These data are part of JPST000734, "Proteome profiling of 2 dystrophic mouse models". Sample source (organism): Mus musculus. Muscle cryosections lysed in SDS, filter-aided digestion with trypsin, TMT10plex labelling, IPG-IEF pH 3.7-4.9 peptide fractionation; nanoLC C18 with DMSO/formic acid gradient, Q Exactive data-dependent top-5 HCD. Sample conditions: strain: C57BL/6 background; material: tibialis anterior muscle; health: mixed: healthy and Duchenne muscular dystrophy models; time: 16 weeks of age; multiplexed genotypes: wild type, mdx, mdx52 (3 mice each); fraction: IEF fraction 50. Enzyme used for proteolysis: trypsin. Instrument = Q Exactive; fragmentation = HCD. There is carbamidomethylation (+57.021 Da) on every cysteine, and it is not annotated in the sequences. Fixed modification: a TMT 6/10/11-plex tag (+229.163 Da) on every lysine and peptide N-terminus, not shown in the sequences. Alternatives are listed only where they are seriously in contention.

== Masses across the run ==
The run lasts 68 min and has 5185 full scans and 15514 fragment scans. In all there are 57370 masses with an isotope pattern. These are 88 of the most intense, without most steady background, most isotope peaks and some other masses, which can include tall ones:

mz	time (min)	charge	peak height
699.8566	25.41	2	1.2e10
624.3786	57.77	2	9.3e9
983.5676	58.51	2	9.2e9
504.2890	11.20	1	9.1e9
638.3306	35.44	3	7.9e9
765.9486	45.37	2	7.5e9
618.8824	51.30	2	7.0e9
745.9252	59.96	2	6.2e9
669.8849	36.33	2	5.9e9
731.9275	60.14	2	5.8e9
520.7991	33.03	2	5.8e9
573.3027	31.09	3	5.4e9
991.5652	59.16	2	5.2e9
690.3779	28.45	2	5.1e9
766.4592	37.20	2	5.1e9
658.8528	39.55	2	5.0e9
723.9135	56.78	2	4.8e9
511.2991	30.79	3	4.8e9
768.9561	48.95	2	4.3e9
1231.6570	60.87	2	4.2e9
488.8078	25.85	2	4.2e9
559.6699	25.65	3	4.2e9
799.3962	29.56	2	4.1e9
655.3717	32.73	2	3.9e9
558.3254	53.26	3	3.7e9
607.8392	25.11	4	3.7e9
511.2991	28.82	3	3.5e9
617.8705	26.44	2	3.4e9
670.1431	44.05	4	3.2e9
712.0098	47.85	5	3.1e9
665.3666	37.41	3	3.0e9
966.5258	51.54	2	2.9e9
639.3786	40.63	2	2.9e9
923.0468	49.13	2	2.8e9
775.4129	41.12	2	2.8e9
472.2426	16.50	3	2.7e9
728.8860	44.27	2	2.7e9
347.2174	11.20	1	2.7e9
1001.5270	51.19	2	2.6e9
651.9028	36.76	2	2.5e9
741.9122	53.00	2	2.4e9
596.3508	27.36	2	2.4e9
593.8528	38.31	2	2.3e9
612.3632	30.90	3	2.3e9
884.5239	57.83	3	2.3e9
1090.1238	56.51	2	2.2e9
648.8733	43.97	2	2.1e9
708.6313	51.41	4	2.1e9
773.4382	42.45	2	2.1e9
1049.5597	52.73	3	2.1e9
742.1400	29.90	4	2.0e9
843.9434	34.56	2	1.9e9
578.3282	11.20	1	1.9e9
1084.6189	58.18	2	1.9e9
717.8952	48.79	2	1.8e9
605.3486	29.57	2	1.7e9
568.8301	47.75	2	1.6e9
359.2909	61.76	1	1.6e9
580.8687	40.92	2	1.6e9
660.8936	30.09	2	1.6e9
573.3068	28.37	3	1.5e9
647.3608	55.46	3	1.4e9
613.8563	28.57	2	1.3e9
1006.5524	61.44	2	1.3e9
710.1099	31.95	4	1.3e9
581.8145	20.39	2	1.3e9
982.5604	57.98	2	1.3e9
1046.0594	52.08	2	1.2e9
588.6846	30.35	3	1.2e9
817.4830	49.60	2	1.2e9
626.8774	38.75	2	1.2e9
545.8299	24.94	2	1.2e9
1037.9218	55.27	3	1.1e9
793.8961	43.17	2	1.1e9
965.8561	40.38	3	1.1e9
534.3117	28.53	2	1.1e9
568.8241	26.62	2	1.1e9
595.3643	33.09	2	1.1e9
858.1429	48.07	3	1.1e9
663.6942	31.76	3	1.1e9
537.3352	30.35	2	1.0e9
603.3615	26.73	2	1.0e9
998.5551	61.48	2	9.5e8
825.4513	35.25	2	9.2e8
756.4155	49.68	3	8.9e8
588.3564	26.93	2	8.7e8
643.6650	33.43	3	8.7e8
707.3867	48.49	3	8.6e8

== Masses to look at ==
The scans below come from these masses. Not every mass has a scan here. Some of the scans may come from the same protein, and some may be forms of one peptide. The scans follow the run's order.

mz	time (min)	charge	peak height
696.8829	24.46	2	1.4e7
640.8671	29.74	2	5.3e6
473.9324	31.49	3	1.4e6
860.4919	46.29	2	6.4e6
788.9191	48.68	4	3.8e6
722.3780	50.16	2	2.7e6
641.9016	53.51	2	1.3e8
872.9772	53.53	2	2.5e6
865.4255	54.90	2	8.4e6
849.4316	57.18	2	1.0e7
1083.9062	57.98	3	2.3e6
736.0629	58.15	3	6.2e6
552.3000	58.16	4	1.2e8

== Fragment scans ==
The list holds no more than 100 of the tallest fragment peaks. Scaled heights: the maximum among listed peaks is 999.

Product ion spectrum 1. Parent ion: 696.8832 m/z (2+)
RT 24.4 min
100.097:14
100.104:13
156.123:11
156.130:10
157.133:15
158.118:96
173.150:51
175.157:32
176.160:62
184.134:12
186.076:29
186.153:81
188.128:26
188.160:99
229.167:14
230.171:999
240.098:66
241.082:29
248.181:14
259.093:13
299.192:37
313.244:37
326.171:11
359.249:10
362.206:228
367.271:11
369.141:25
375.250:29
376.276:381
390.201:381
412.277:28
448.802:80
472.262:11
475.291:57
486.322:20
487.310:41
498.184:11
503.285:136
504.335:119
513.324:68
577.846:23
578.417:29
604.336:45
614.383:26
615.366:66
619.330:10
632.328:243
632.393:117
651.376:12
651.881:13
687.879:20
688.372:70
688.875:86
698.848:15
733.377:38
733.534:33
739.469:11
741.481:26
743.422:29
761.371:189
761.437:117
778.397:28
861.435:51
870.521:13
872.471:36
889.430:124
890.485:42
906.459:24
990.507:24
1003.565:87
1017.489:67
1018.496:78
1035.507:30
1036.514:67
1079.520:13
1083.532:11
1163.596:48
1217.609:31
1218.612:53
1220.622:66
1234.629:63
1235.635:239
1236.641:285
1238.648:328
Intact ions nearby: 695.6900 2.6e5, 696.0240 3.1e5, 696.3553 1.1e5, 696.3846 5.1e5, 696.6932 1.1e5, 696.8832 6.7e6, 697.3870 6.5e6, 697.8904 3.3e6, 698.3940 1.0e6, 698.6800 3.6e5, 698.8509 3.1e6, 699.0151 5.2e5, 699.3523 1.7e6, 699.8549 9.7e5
Interpreted peaks: y1+ 376.276, y2+ 504.335, y3+ 632.393, y4+ 761.437, y5+ 890.485, y6+ 1003.565, b1+ 390.201, b2+ 503.285, b3+ 632.328, b4+ 761.371, b5+ 889.430, b6+ 1017.489, y1-NH3+ 359.249, y2-H2O+ 486.322, y2-NH3+ 487.310, y3-H2O+ 614.383, y3-NH3+ 615.366, y4-H2O+ 743.422, y5-H2O+ 872.471, a1+ 362.206, a2+ 475.291, a3+ 604.336, a4+ 733.377, a5+ 861.435, parent-H2O++ 687.879, parent-NH3++ 688.372, internal-EE-H2O 241.082, internal-EE 259.093, whole tag 230.171, parent-NH3++ 13C 688.875, b6+ 13C 1018.496
Match: CLEEQQK (very high)
Protein: Serine/threonine-protein kinase Nek9 (Nek9, Q8K1R7)

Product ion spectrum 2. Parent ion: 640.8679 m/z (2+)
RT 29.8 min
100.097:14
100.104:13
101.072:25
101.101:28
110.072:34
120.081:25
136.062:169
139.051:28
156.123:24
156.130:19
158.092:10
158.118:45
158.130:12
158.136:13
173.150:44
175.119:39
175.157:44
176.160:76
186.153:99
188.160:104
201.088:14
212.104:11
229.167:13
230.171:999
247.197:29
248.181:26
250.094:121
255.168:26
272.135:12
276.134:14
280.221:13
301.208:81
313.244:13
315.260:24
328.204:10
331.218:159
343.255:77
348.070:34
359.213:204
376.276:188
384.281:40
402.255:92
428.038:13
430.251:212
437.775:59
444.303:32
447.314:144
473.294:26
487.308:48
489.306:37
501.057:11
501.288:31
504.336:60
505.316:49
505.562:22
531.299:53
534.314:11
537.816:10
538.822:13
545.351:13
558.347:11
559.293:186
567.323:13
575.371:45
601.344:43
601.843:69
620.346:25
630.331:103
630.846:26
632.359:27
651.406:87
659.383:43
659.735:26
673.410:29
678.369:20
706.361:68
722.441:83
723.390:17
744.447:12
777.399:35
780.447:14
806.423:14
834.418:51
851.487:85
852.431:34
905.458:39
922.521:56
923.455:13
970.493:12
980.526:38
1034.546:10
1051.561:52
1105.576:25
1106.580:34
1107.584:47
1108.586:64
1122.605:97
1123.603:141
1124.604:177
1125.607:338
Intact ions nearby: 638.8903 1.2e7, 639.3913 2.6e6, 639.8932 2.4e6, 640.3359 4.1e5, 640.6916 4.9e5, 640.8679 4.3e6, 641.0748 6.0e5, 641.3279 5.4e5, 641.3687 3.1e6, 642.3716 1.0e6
Interpreted peaks: y1+ 376.276, y2+ 504.336, y3+ 575.371, y4+ 722.441, y5+ 851.487, y6+ 980.526, b1+ 301.208, b2+ 430.251, b3+ 559.293, b4+ 706.361, b5+ 777.399, b6+ 905.458, y2-NH3+ 487.308, y3-NH3+ 558.347, a2+ 402.255, a3+ 531.299, a4+ 678.369, parent-NH3++ 632.359, imm(Q) 101.072, imm(F) 120.081, whole tag 230.171
Match: AEEFAQK (very high)
Protein: Trans-1,2-dihydrobenzene-1,2-diol dehydrogenase (Dhdh, Q9DBB8)

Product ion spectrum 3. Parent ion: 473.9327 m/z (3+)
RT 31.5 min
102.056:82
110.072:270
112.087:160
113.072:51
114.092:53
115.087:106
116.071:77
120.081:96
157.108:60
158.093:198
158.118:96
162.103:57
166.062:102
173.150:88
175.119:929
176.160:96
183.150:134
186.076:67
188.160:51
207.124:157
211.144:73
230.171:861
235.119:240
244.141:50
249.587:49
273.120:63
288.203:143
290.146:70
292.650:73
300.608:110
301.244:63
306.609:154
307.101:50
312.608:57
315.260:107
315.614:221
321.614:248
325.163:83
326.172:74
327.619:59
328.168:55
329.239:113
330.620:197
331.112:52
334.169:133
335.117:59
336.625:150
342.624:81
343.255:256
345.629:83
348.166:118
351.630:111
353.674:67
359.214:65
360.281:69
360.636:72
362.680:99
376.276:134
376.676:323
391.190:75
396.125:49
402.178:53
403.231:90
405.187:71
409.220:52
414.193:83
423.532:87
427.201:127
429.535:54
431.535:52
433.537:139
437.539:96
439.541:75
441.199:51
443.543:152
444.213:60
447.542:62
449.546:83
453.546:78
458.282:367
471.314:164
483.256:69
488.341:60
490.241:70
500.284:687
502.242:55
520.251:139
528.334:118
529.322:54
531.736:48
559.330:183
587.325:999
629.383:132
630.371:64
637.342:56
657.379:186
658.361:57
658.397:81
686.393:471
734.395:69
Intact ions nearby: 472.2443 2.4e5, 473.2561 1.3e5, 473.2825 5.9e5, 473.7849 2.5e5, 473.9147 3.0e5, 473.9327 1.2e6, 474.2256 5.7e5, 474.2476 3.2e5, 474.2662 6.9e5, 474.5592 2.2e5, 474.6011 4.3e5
Interpreted peaks: y1+ 175.119, y2+ 290.146, y3+ 403.231, y4+ 500.284, y5+ 637.342, y6+ 734.395, b1+ 329.239, b2+ 458.282, b3+ 587.325, b4+ 686.393, y1-H2O+ 157.108, y1-NH3+ 158.093, y2-NH3+ 273.120, y4-NH3+ 483.256, a1+ 301.244, a3+ 559.330, a4+ 658.397, internal-EVP 326.172, imm(E) 102.056, imm(H) 110.072, imm(R-NH3) 112.087, whole tag 230.171
Match: VEEVPHPLDR (very high)
Protein: Protein mono-ADP-ribosyltransferase PARP3 (Parp3, Q3ULW8)

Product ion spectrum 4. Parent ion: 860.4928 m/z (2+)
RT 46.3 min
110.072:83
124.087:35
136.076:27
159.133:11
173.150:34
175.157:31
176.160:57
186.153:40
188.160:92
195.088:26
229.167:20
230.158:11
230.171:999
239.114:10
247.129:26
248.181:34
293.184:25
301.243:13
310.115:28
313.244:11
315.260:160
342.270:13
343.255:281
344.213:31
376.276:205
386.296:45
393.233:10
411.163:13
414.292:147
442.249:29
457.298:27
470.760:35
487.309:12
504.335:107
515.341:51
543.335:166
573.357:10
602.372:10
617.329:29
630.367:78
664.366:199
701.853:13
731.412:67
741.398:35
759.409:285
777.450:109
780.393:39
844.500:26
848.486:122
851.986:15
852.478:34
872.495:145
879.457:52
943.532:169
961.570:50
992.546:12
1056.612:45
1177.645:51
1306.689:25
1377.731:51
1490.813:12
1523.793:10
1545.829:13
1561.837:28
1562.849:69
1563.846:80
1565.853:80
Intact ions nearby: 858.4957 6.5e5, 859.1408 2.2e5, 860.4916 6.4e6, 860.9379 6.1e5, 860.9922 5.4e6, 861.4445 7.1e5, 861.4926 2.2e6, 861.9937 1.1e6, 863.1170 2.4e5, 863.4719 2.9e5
Interpreted peaks: y1+ 376.276, y2+ 504.335, y3+ 664.366, y4+ 777.450, y5+ 848.486, y6+ 961.570, y8+ 1177.645, y9+ 1306.689, y10+ 1377.731, b1+ 343.255, b2+ 414.292, b3+ 543.335, b4+ 630.367, b5+ 759.409, b6+ 872.495, b7+ 943.532, b8+ 1056.612, y2-NH3+ 487.309, b5-H2O+ 741.398, a1+ 315.260, a2+ 386.296, a3+ 515.341, a4+ 602.372, a5+ 731.412, a6+ 844.500, whole tag 230.171
Match: LAESEIALCQK (very high)
Protein: Peptide chain release factor 1-like, mitochondrial (Mtrf1l, Q8BJU9)

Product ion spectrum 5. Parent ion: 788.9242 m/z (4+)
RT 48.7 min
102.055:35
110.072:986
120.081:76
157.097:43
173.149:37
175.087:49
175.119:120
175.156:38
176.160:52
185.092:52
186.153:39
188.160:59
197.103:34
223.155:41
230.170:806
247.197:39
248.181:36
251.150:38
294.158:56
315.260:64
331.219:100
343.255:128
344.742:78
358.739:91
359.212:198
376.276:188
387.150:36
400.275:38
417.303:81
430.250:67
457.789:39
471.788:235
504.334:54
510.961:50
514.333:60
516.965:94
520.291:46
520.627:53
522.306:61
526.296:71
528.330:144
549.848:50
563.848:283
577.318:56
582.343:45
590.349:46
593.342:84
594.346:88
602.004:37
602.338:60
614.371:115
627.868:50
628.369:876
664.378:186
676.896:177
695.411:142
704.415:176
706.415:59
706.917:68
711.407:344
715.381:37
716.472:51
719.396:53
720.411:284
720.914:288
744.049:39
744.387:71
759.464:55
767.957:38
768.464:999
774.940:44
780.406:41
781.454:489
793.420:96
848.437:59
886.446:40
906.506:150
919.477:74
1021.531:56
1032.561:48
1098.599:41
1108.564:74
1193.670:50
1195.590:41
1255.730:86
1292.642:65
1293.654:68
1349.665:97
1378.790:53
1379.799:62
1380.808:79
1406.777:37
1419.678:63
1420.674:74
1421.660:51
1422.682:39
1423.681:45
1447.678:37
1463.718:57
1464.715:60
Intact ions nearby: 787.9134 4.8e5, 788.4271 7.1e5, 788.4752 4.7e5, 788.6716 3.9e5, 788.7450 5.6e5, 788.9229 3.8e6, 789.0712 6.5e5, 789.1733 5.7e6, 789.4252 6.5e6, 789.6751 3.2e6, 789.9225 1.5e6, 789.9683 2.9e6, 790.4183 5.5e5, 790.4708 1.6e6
Interpreted peaks: y1+ 175.119, y4+ 522.306, y5+ 593.342, y6+ 664.378, y7+ 793.420, y8+ 906.506, y9+ 1021.531, y10+ 1108.564, y11+ 1195.590, y12+ 1292.642, y13+ 1349.665, y14+ 1463.718, b1+ 359.212, b2+ 716.472, b2++ 358.739, b4++ 471.788, b5++ 528.330, b6++ 563.848, b7+ 1255.730, b7++ 628.369, b8++ 676.896, b9++ 720.411, b10+++ 526.296, b12+++ 602.004, b9-H2O++ 711.407, a1+ 331.219, internal-PS-CO 157.097, internal-PS 185.092, internal-HL-CO 223.155, internal-HL 251.150, internal-PSSD 387.150, imm(E) 102.055, imm(H) 110.072, imm(F) 120.081, whole tag 230.170, b12+++ 13C 602.338, b9++ 13C 720.914, y12+ 13C 1293.654, y14+ 13C 1464.715
Match: EKPELAEPSHLNGPSSDLEAAFLSR (very high)
Protein: Serine/threonine-protein kinase WNK1 (Wnk1, P83741)

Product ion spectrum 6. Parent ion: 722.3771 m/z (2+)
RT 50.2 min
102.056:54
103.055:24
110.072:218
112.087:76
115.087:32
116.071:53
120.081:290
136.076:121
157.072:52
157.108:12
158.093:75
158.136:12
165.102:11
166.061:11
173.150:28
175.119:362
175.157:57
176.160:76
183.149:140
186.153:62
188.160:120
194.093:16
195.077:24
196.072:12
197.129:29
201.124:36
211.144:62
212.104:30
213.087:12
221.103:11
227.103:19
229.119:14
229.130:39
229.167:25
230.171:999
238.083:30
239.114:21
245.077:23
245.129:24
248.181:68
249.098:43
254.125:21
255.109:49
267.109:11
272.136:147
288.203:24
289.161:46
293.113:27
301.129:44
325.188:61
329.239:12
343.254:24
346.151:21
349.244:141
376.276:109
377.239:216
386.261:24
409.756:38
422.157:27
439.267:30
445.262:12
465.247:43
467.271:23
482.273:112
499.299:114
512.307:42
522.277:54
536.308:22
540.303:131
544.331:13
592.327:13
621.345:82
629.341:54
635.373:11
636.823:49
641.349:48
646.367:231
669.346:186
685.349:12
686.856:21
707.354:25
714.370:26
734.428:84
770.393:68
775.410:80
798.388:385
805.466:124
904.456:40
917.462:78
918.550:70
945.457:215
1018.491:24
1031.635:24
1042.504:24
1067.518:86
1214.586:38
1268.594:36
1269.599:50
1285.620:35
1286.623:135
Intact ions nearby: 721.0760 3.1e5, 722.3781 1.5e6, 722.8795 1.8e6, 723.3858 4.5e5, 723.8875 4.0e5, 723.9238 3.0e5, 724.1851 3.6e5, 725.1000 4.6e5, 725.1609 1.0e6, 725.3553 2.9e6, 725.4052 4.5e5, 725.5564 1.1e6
Interpreted peaks: y1+ 175.119, y2+ 289.161, y4+ 499.299, y5+ 646.367, y6+ 775.410, y7+ 904.456, y8+ 1067.518, b1+ 377.239, b2+ 540.303, b3+ 669.346, b4+ 798.388, b5+ 945.457, b6+ 1042.504, y1-H2O+ 157.108, y1-NH3+ 158.093, y2-NH3+ 272.136, y4-NH3+ 482.273, y5-NH3+ 629.341, a1+ 349.244, a2+ 512.307, a3+ 641.349, a4+ 770.393, a5+ 917.462, internal-PI-CO 183.149, internal-PI 211.144, internal-FP 245.129, internal-YE 293.113, internal-PIN 325.188, internal-YEE 422.157, imm(E) 102.056, imm(R-NH3) 112.087, imm(F) 120.081, imm(Y) 136.076, whole tag 230.171
Match: FYEEFPINR (very high)
Protein: N-acetylgalactosamine-6-sulfatase (Galns, Q571E4)

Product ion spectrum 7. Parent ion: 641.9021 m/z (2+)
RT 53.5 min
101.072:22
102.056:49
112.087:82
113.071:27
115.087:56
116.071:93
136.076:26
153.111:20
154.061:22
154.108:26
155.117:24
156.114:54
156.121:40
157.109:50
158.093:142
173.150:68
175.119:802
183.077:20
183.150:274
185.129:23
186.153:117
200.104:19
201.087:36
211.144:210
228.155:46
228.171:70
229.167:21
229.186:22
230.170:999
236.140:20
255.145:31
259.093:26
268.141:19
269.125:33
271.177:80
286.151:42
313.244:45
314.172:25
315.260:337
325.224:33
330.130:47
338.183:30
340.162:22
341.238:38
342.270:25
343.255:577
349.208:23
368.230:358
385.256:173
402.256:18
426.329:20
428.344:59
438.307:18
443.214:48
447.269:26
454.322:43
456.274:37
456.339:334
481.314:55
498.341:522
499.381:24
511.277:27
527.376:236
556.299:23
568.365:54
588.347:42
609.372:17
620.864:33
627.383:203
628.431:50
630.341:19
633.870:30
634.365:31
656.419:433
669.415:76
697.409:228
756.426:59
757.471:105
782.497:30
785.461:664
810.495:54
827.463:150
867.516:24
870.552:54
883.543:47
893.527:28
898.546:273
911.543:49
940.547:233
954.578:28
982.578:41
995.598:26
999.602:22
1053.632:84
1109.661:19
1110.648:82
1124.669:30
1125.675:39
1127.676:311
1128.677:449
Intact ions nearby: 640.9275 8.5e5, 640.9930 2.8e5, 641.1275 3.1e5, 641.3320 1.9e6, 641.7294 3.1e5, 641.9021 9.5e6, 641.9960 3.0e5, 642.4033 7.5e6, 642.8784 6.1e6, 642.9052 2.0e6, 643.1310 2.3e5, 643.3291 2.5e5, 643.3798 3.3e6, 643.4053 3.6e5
Interpreted peaks: y1+ 175.119, y3+ 385.256, y4+ 498.341, y5+ 627.383, y6+ 756.426, y7+ 827.463, y8+ 940.547, b1+ 343.255, b2+ 456.339, b3+ 527.376, b4+ 656.419, b5+ 785.461, b6+ 898.546, b7+ 995.598, y1-H2O+ 157.109, y1-NH3+ 158.093, y2-NH3+ 271.177, y3-NH3+ 368.230, y4-NH3+ 481.314, y5-H2O+ 609.372, a1+ 315.260, a2+ 428.344, a3+ 499.381, a5+ 757.471, a6+ 870.552, internal-AE-H2O 183.077, internal-LP-CO 183.150, internal-LA 185.129, internal-AE 201.087, internal-LP 211.144, internal-EE 259.093, internal-LAE 314.172, internal-AEE 330.130, internal-LAEE 443.214, imm(E) 102.056, imm(R-NH3) 112.087, whole tag 230.170
Match: LLAEELPLR (very high)
Protein: Dystrophin (Dmd, P11531)

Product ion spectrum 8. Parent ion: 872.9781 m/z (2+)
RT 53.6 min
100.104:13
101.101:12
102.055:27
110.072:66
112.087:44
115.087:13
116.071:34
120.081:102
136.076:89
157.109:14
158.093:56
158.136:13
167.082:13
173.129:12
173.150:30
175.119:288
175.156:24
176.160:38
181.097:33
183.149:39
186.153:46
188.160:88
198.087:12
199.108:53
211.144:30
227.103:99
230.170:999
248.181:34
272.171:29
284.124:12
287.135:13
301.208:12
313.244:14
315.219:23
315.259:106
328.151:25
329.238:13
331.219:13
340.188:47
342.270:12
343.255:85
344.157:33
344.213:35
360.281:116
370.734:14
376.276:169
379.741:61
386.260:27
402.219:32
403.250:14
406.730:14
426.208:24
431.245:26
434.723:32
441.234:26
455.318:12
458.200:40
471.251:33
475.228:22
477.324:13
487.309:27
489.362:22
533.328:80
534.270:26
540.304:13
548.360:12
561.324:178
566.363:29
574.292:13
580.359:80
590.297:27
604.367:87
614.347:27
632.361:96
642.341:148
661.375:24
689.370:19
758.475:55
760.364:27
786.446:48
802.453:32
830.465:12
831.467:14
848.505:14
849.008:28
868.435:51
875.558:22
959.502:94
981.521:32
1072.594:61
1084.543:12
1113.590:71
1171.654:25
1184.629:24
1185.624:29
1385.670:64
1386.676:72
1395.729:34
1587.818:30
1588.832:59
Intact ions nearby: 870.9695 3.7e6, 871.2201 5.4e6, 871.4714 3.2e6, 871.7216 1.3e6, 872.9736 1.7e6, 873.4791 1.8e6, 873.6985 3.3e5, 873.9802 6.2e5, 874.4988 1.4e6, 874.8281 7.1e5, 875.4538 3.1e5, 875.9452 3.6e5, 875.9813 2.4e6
Interpreted peaks: y1+ 175.119, y4+ 475.228, y5+ 574.292, y7+ 786.446, y10+ 1113.590, y11+ 1184.629, b1+ 343.255, b2+ 561.324, b3+ 632.361, b5+ 830.465, b6+ 959.502, b7+ 1072.594, b8+ 1171.654, y1-H2O+ 157.109, y1-NH3+ 158.093, y2-NH3+ 287.135, y3-NH3+ 344.157, y4-NH3+ 458.200, y12-NH3+ 1385.670, b3-H2O+ 614.347, a1+ 315.259, a2+ 533.328, a3+ 604.367, internal-PTE 328.151, internal-PTEL 441.234, internal-PTELV 540.304, imm(E) 102.055, imm(R-NH3) 112.087, whole tag 230.170, y11+ 13C 1185.624, y12-NH3+ 13C 1386.676
Match: LW[+31.9898]APTELVVNGER (high)
Protein: Trans-1,2-dihydrobenzene-1,2-diol dehydrogenase (Dhdh, Q9DBB8)

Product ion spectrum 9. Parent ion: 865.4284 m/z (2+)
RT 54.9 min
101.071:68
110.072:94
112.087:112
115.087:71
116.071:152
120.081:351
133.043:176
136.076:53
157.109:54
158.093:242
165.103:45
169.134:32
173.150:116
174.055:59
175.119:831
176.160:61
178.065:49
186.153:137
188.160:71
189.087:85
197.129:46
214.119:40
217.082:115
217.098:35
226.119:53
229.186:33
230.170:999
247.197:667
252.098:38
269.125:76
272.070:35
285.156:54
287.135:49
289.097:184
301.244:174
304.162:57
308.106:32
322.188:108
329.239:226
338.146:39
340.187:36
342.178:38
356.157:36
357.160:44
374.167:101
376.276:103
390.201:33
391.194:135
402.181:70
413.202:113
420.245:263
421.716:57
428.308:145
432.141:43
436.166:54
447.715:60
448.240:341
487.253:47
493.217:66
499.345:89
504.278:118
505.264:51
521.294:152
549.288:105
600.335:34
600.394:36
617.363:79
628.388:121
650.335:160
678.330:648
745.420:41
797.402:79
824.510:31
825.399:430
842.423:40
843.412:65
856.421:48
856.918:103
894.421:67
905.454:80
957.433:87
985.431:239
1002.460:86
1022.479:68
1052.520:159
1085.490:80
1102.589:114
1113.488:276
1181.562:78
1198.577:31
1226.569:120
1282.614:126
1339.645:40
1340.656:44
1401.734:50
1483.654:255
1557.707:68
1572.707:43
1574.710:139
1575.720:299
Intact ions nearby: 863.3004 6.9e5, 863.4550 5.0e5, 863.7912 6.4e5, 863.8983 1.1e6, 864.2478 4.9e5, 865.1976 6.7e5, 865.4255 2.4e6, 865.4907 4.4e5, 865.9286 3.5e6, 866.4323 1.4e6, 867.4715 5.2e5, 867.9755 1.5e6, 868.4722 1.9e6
Interpreted peaks: y1+ 175.119, y2+ 304.162, y3+ 391.194, y4+ 504.278, y5+ 617.363, y6+ 745.420, y7+ 905.454, y8+ 1052.520, y9+ 1181.562, y10+ 1282.614, b1+ 448.240, b2+ 549.288, b3+ 678.330, b4+ 825.399, b5+ 985.431, b6+ 1113.488, b7+ 1226.569, b8+ 1339.645, y1-H2O+ 157.109, y1-NH3+ 158.093, y2-NH3+ 287.135, y3-NH3+ 374.167, y4-NH3+ 487.253, y5-NH3+ 600.335, a1+ 420.245, a2+ 521.294, a3+ 650.335, a4+ 797.402, a5+ 957.433, a6+ 1085.490, a7+ 1198.577, parent-H2O++ 856.421, parent-NH3++ 856.918, internal-SE-CO 189.087, internal-SE 217.082, internal-CQ 289.097, internal-FC 308.106, internal-CQL 402.181, internal-FCQ 436.166, imm(Q) 101.071, imm(R-NH3) 112.087, imm(F) 120.081, imm(C(cam)) 133.043, whole tag 230.170, b8+ 13C 1340.656
Match: W[+31.9898]TEFCQLLSER (high)
Protein: Dystrophin (Dmd, P11531)

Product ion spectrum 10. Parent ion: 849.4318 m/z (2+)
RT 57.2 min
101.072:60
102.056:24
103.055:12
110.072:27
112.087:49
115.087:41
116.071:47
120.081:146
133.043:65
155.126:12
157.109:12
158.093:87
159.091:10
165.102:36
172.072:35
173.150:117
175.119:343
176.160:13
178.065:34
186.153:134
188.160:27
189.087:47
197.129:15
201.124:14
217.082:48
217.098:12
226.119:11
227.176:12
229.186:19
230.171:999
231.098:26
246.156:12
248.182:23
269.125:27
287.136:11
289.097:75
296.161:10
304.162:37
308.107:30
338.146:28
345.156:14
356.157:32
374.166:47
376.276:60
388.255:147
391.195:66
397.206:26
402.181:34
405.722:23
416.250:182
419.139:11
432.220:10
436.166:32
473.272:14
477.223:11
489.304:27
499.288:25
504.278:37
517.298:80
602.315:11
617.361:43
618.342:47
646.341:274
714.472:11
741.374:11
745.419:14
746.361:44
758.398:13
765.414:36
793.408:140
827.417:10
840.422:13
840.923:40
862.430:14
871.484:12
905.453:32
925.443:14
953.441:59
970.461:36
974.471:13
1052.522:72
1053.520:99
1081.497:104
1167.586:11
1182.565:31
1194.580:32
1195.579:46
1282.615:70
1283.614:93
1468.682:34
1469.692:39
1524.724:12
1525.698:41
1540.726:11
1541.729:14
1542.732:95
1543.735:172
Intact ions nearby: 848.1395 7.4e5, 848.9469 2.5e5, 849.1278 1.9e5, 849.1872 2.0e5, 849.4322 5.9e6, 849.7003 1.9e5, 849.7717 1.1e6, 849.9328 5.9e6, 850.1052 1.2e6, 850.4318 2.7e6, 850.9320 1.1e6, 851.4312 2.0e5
Against scan 9, this peptide measures about 31.99 Da lighter. The peaks in common include that scan's y2+, y3+, y4+, y5+, y6+, y7+, y8+ and y10+. Shifted by that mass: scan 9's b1+ to 416.250, b2+ to 517.298, b3+ to 646.341, b4+ to 793.408, b5+ to 953.441.
Interpreted peaks: y1+ 175.119, y2+ 304.162, y3+ 391.195, y4+ 504.278, y5+ 617.361, y6+ 745.419, y7+ 905.453, y8+ 1052.522, y10+ 1282.615, b1+ 416.250, b2+ 517.298, b3+ 646.341, b4+ 793.408, b5+ 953.441, b6+ 1081.497, b7+ 1194.580, y1-H2O+ 157.109, y1-NH3+ 158.093, y2-NH3+ 287.136, y3-NH3+ 374.166, b2-H2O+ 499.288, a1+ 388.255, a2+ 489.304, a3+ 618.342, a4+ 765.414, a5+ 925.443, parent-H2O++ 840.422, parent-NH3++ 840.923, internal-CQL 402.181, internal-FCQ 436.166, imm(Q) 101.072, imm(E) 102.056, imm(R-NH3) 112.087, imm(F) 120.081, imm(C(cam)) 133.043, imm(W) 159.091, whole tag 230.171, b7+ 13C 1195.579, y10+ 13C 1283.614
Match: WTEFCQLLSER (very high)
Protein: Dystrophin (Dmd, P11531)

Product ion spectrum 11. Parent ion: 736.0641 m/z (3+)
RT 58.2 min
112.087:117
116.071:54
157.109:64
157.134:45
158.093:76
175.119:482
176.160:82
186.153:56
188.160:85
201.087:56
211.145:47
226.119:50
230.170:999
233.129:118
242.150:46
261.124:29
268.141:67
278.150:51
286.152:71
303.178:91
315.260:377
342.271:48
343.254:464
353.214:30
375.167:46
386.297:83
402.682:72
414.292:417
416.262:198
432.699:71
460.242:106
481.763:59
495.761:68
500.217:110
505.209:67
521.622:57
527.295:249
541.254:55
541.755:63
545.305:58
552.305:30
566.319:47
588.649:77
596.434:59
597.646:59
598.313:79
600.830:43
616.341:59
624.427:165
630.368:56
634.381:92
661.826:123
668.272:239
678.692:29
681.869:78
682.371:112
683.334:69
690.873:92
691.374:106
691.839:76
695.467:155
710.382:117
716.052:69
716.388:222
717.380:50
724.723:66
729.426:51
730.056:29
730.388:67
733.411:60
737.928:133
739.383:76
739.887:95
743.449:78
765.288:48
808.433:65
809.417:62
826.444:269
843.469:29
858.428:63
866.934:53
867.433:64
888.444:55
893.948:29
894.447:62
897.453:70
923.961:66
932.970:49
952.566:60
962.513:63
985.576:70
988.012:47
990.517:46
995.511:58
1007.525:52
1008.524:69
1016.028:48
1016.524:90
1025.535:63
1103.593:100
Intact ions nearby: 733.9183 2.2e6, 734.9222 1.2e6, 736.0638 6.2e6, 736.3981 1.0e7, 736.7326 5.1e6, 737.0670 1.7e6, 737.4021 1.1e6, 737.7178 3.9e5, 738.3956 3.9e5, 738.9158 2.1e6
Interpreted peaks: y1+ 175.119, y2+ 303.178, y3+ 416.262, y4+ 545.305, y5+ 616.341, y6+ 729.426, y7+ 843.469, b1+ 343.254, b2+ 414.292, b4+ 624.427, b5+ 695.467, b8+ 990.517, b9+ 1103.593, y1-H2O+ 157.109, y1-NH3+ 158.093, y2-NH3+ 286.152, y4-H2O+ 527.295, y7-NH3+ 826.444, y16-NH3++ 888.444, y17-NH3++ 923.961, a1+ 315.260, a2+ 386.297, a4+ 596.434, parent-H2O+++ 730.056, parent-NH3+++ 730.388, internal-GAL 242.150, internal-PYN 375.167, imm(R-NH3) 112.087, whole tag 230.170
Match: IAPLAEGALPYNLAELQR with a calcium ion in place of two protons (+37.947 Da); the site is not settled (high)
Protein: Electrogenic aspartate/glutamate antiporter SLC25A12, mitochondrial (Slc25a12, Q8BH59)

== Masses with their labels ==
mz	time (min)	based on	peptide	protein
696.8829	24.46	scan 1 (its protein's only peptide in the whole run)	CLEEQQK	Nek9 (rests on one peptide)
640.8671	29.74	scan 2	AEEFAQK	Dhdh
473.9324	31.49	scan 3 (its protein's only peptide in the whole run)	VEEVPHPLDR	Parp3 (rests on one peptide)
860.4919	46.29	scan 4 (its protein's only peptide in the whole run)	LAESEIALCQK	Mtrf1l (rests on one peptide)
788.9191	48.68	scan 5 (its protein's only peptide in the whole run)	EKPELAEPSHLNGPSSDLEAAFLSR	Wnk1 (rests on one peptide)
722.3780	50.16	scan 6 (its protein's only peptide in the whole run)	FYEEFPINR	Galns (rests on one peptide)
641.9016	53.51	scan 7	LLAEELPLR	Dmd
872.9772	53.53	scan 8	LW[+31.9898]APTELVVNGER	Dhdh
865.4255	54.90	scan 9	W[+31.9898]TEFCQLLSER	Dmd
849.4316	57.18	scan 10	WTEFCQLLSER	Dmd
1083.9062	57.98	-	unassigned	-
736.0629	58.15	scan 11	IAPLAEGALPYNLAELQR, carrying a calcium ion in place of two protons (+37.947 Da) at an undetermined site	Slc25a12
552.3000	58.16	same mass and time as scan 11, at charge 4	IAPLAEGALPYNLAELQR, carrying a calcium ion in place of two protons (+37.947 Da) at an undetermined site	Slc25a12

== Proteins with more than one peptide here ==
- Scans 2 and 8: 2 peptides of Trans-1,2-dihydrobenzene-1,2-diol dehydrogenase (Dhdh, Q9DBB8). These scans cover residues 42-48 and 252-264 of its 333 residues.
- Scans 7, 9 and 10: 2 peptides of Dystrophin (Dmd, P11531). These scans cover residues 814-824 and 2255-2263 of its 3678 residues.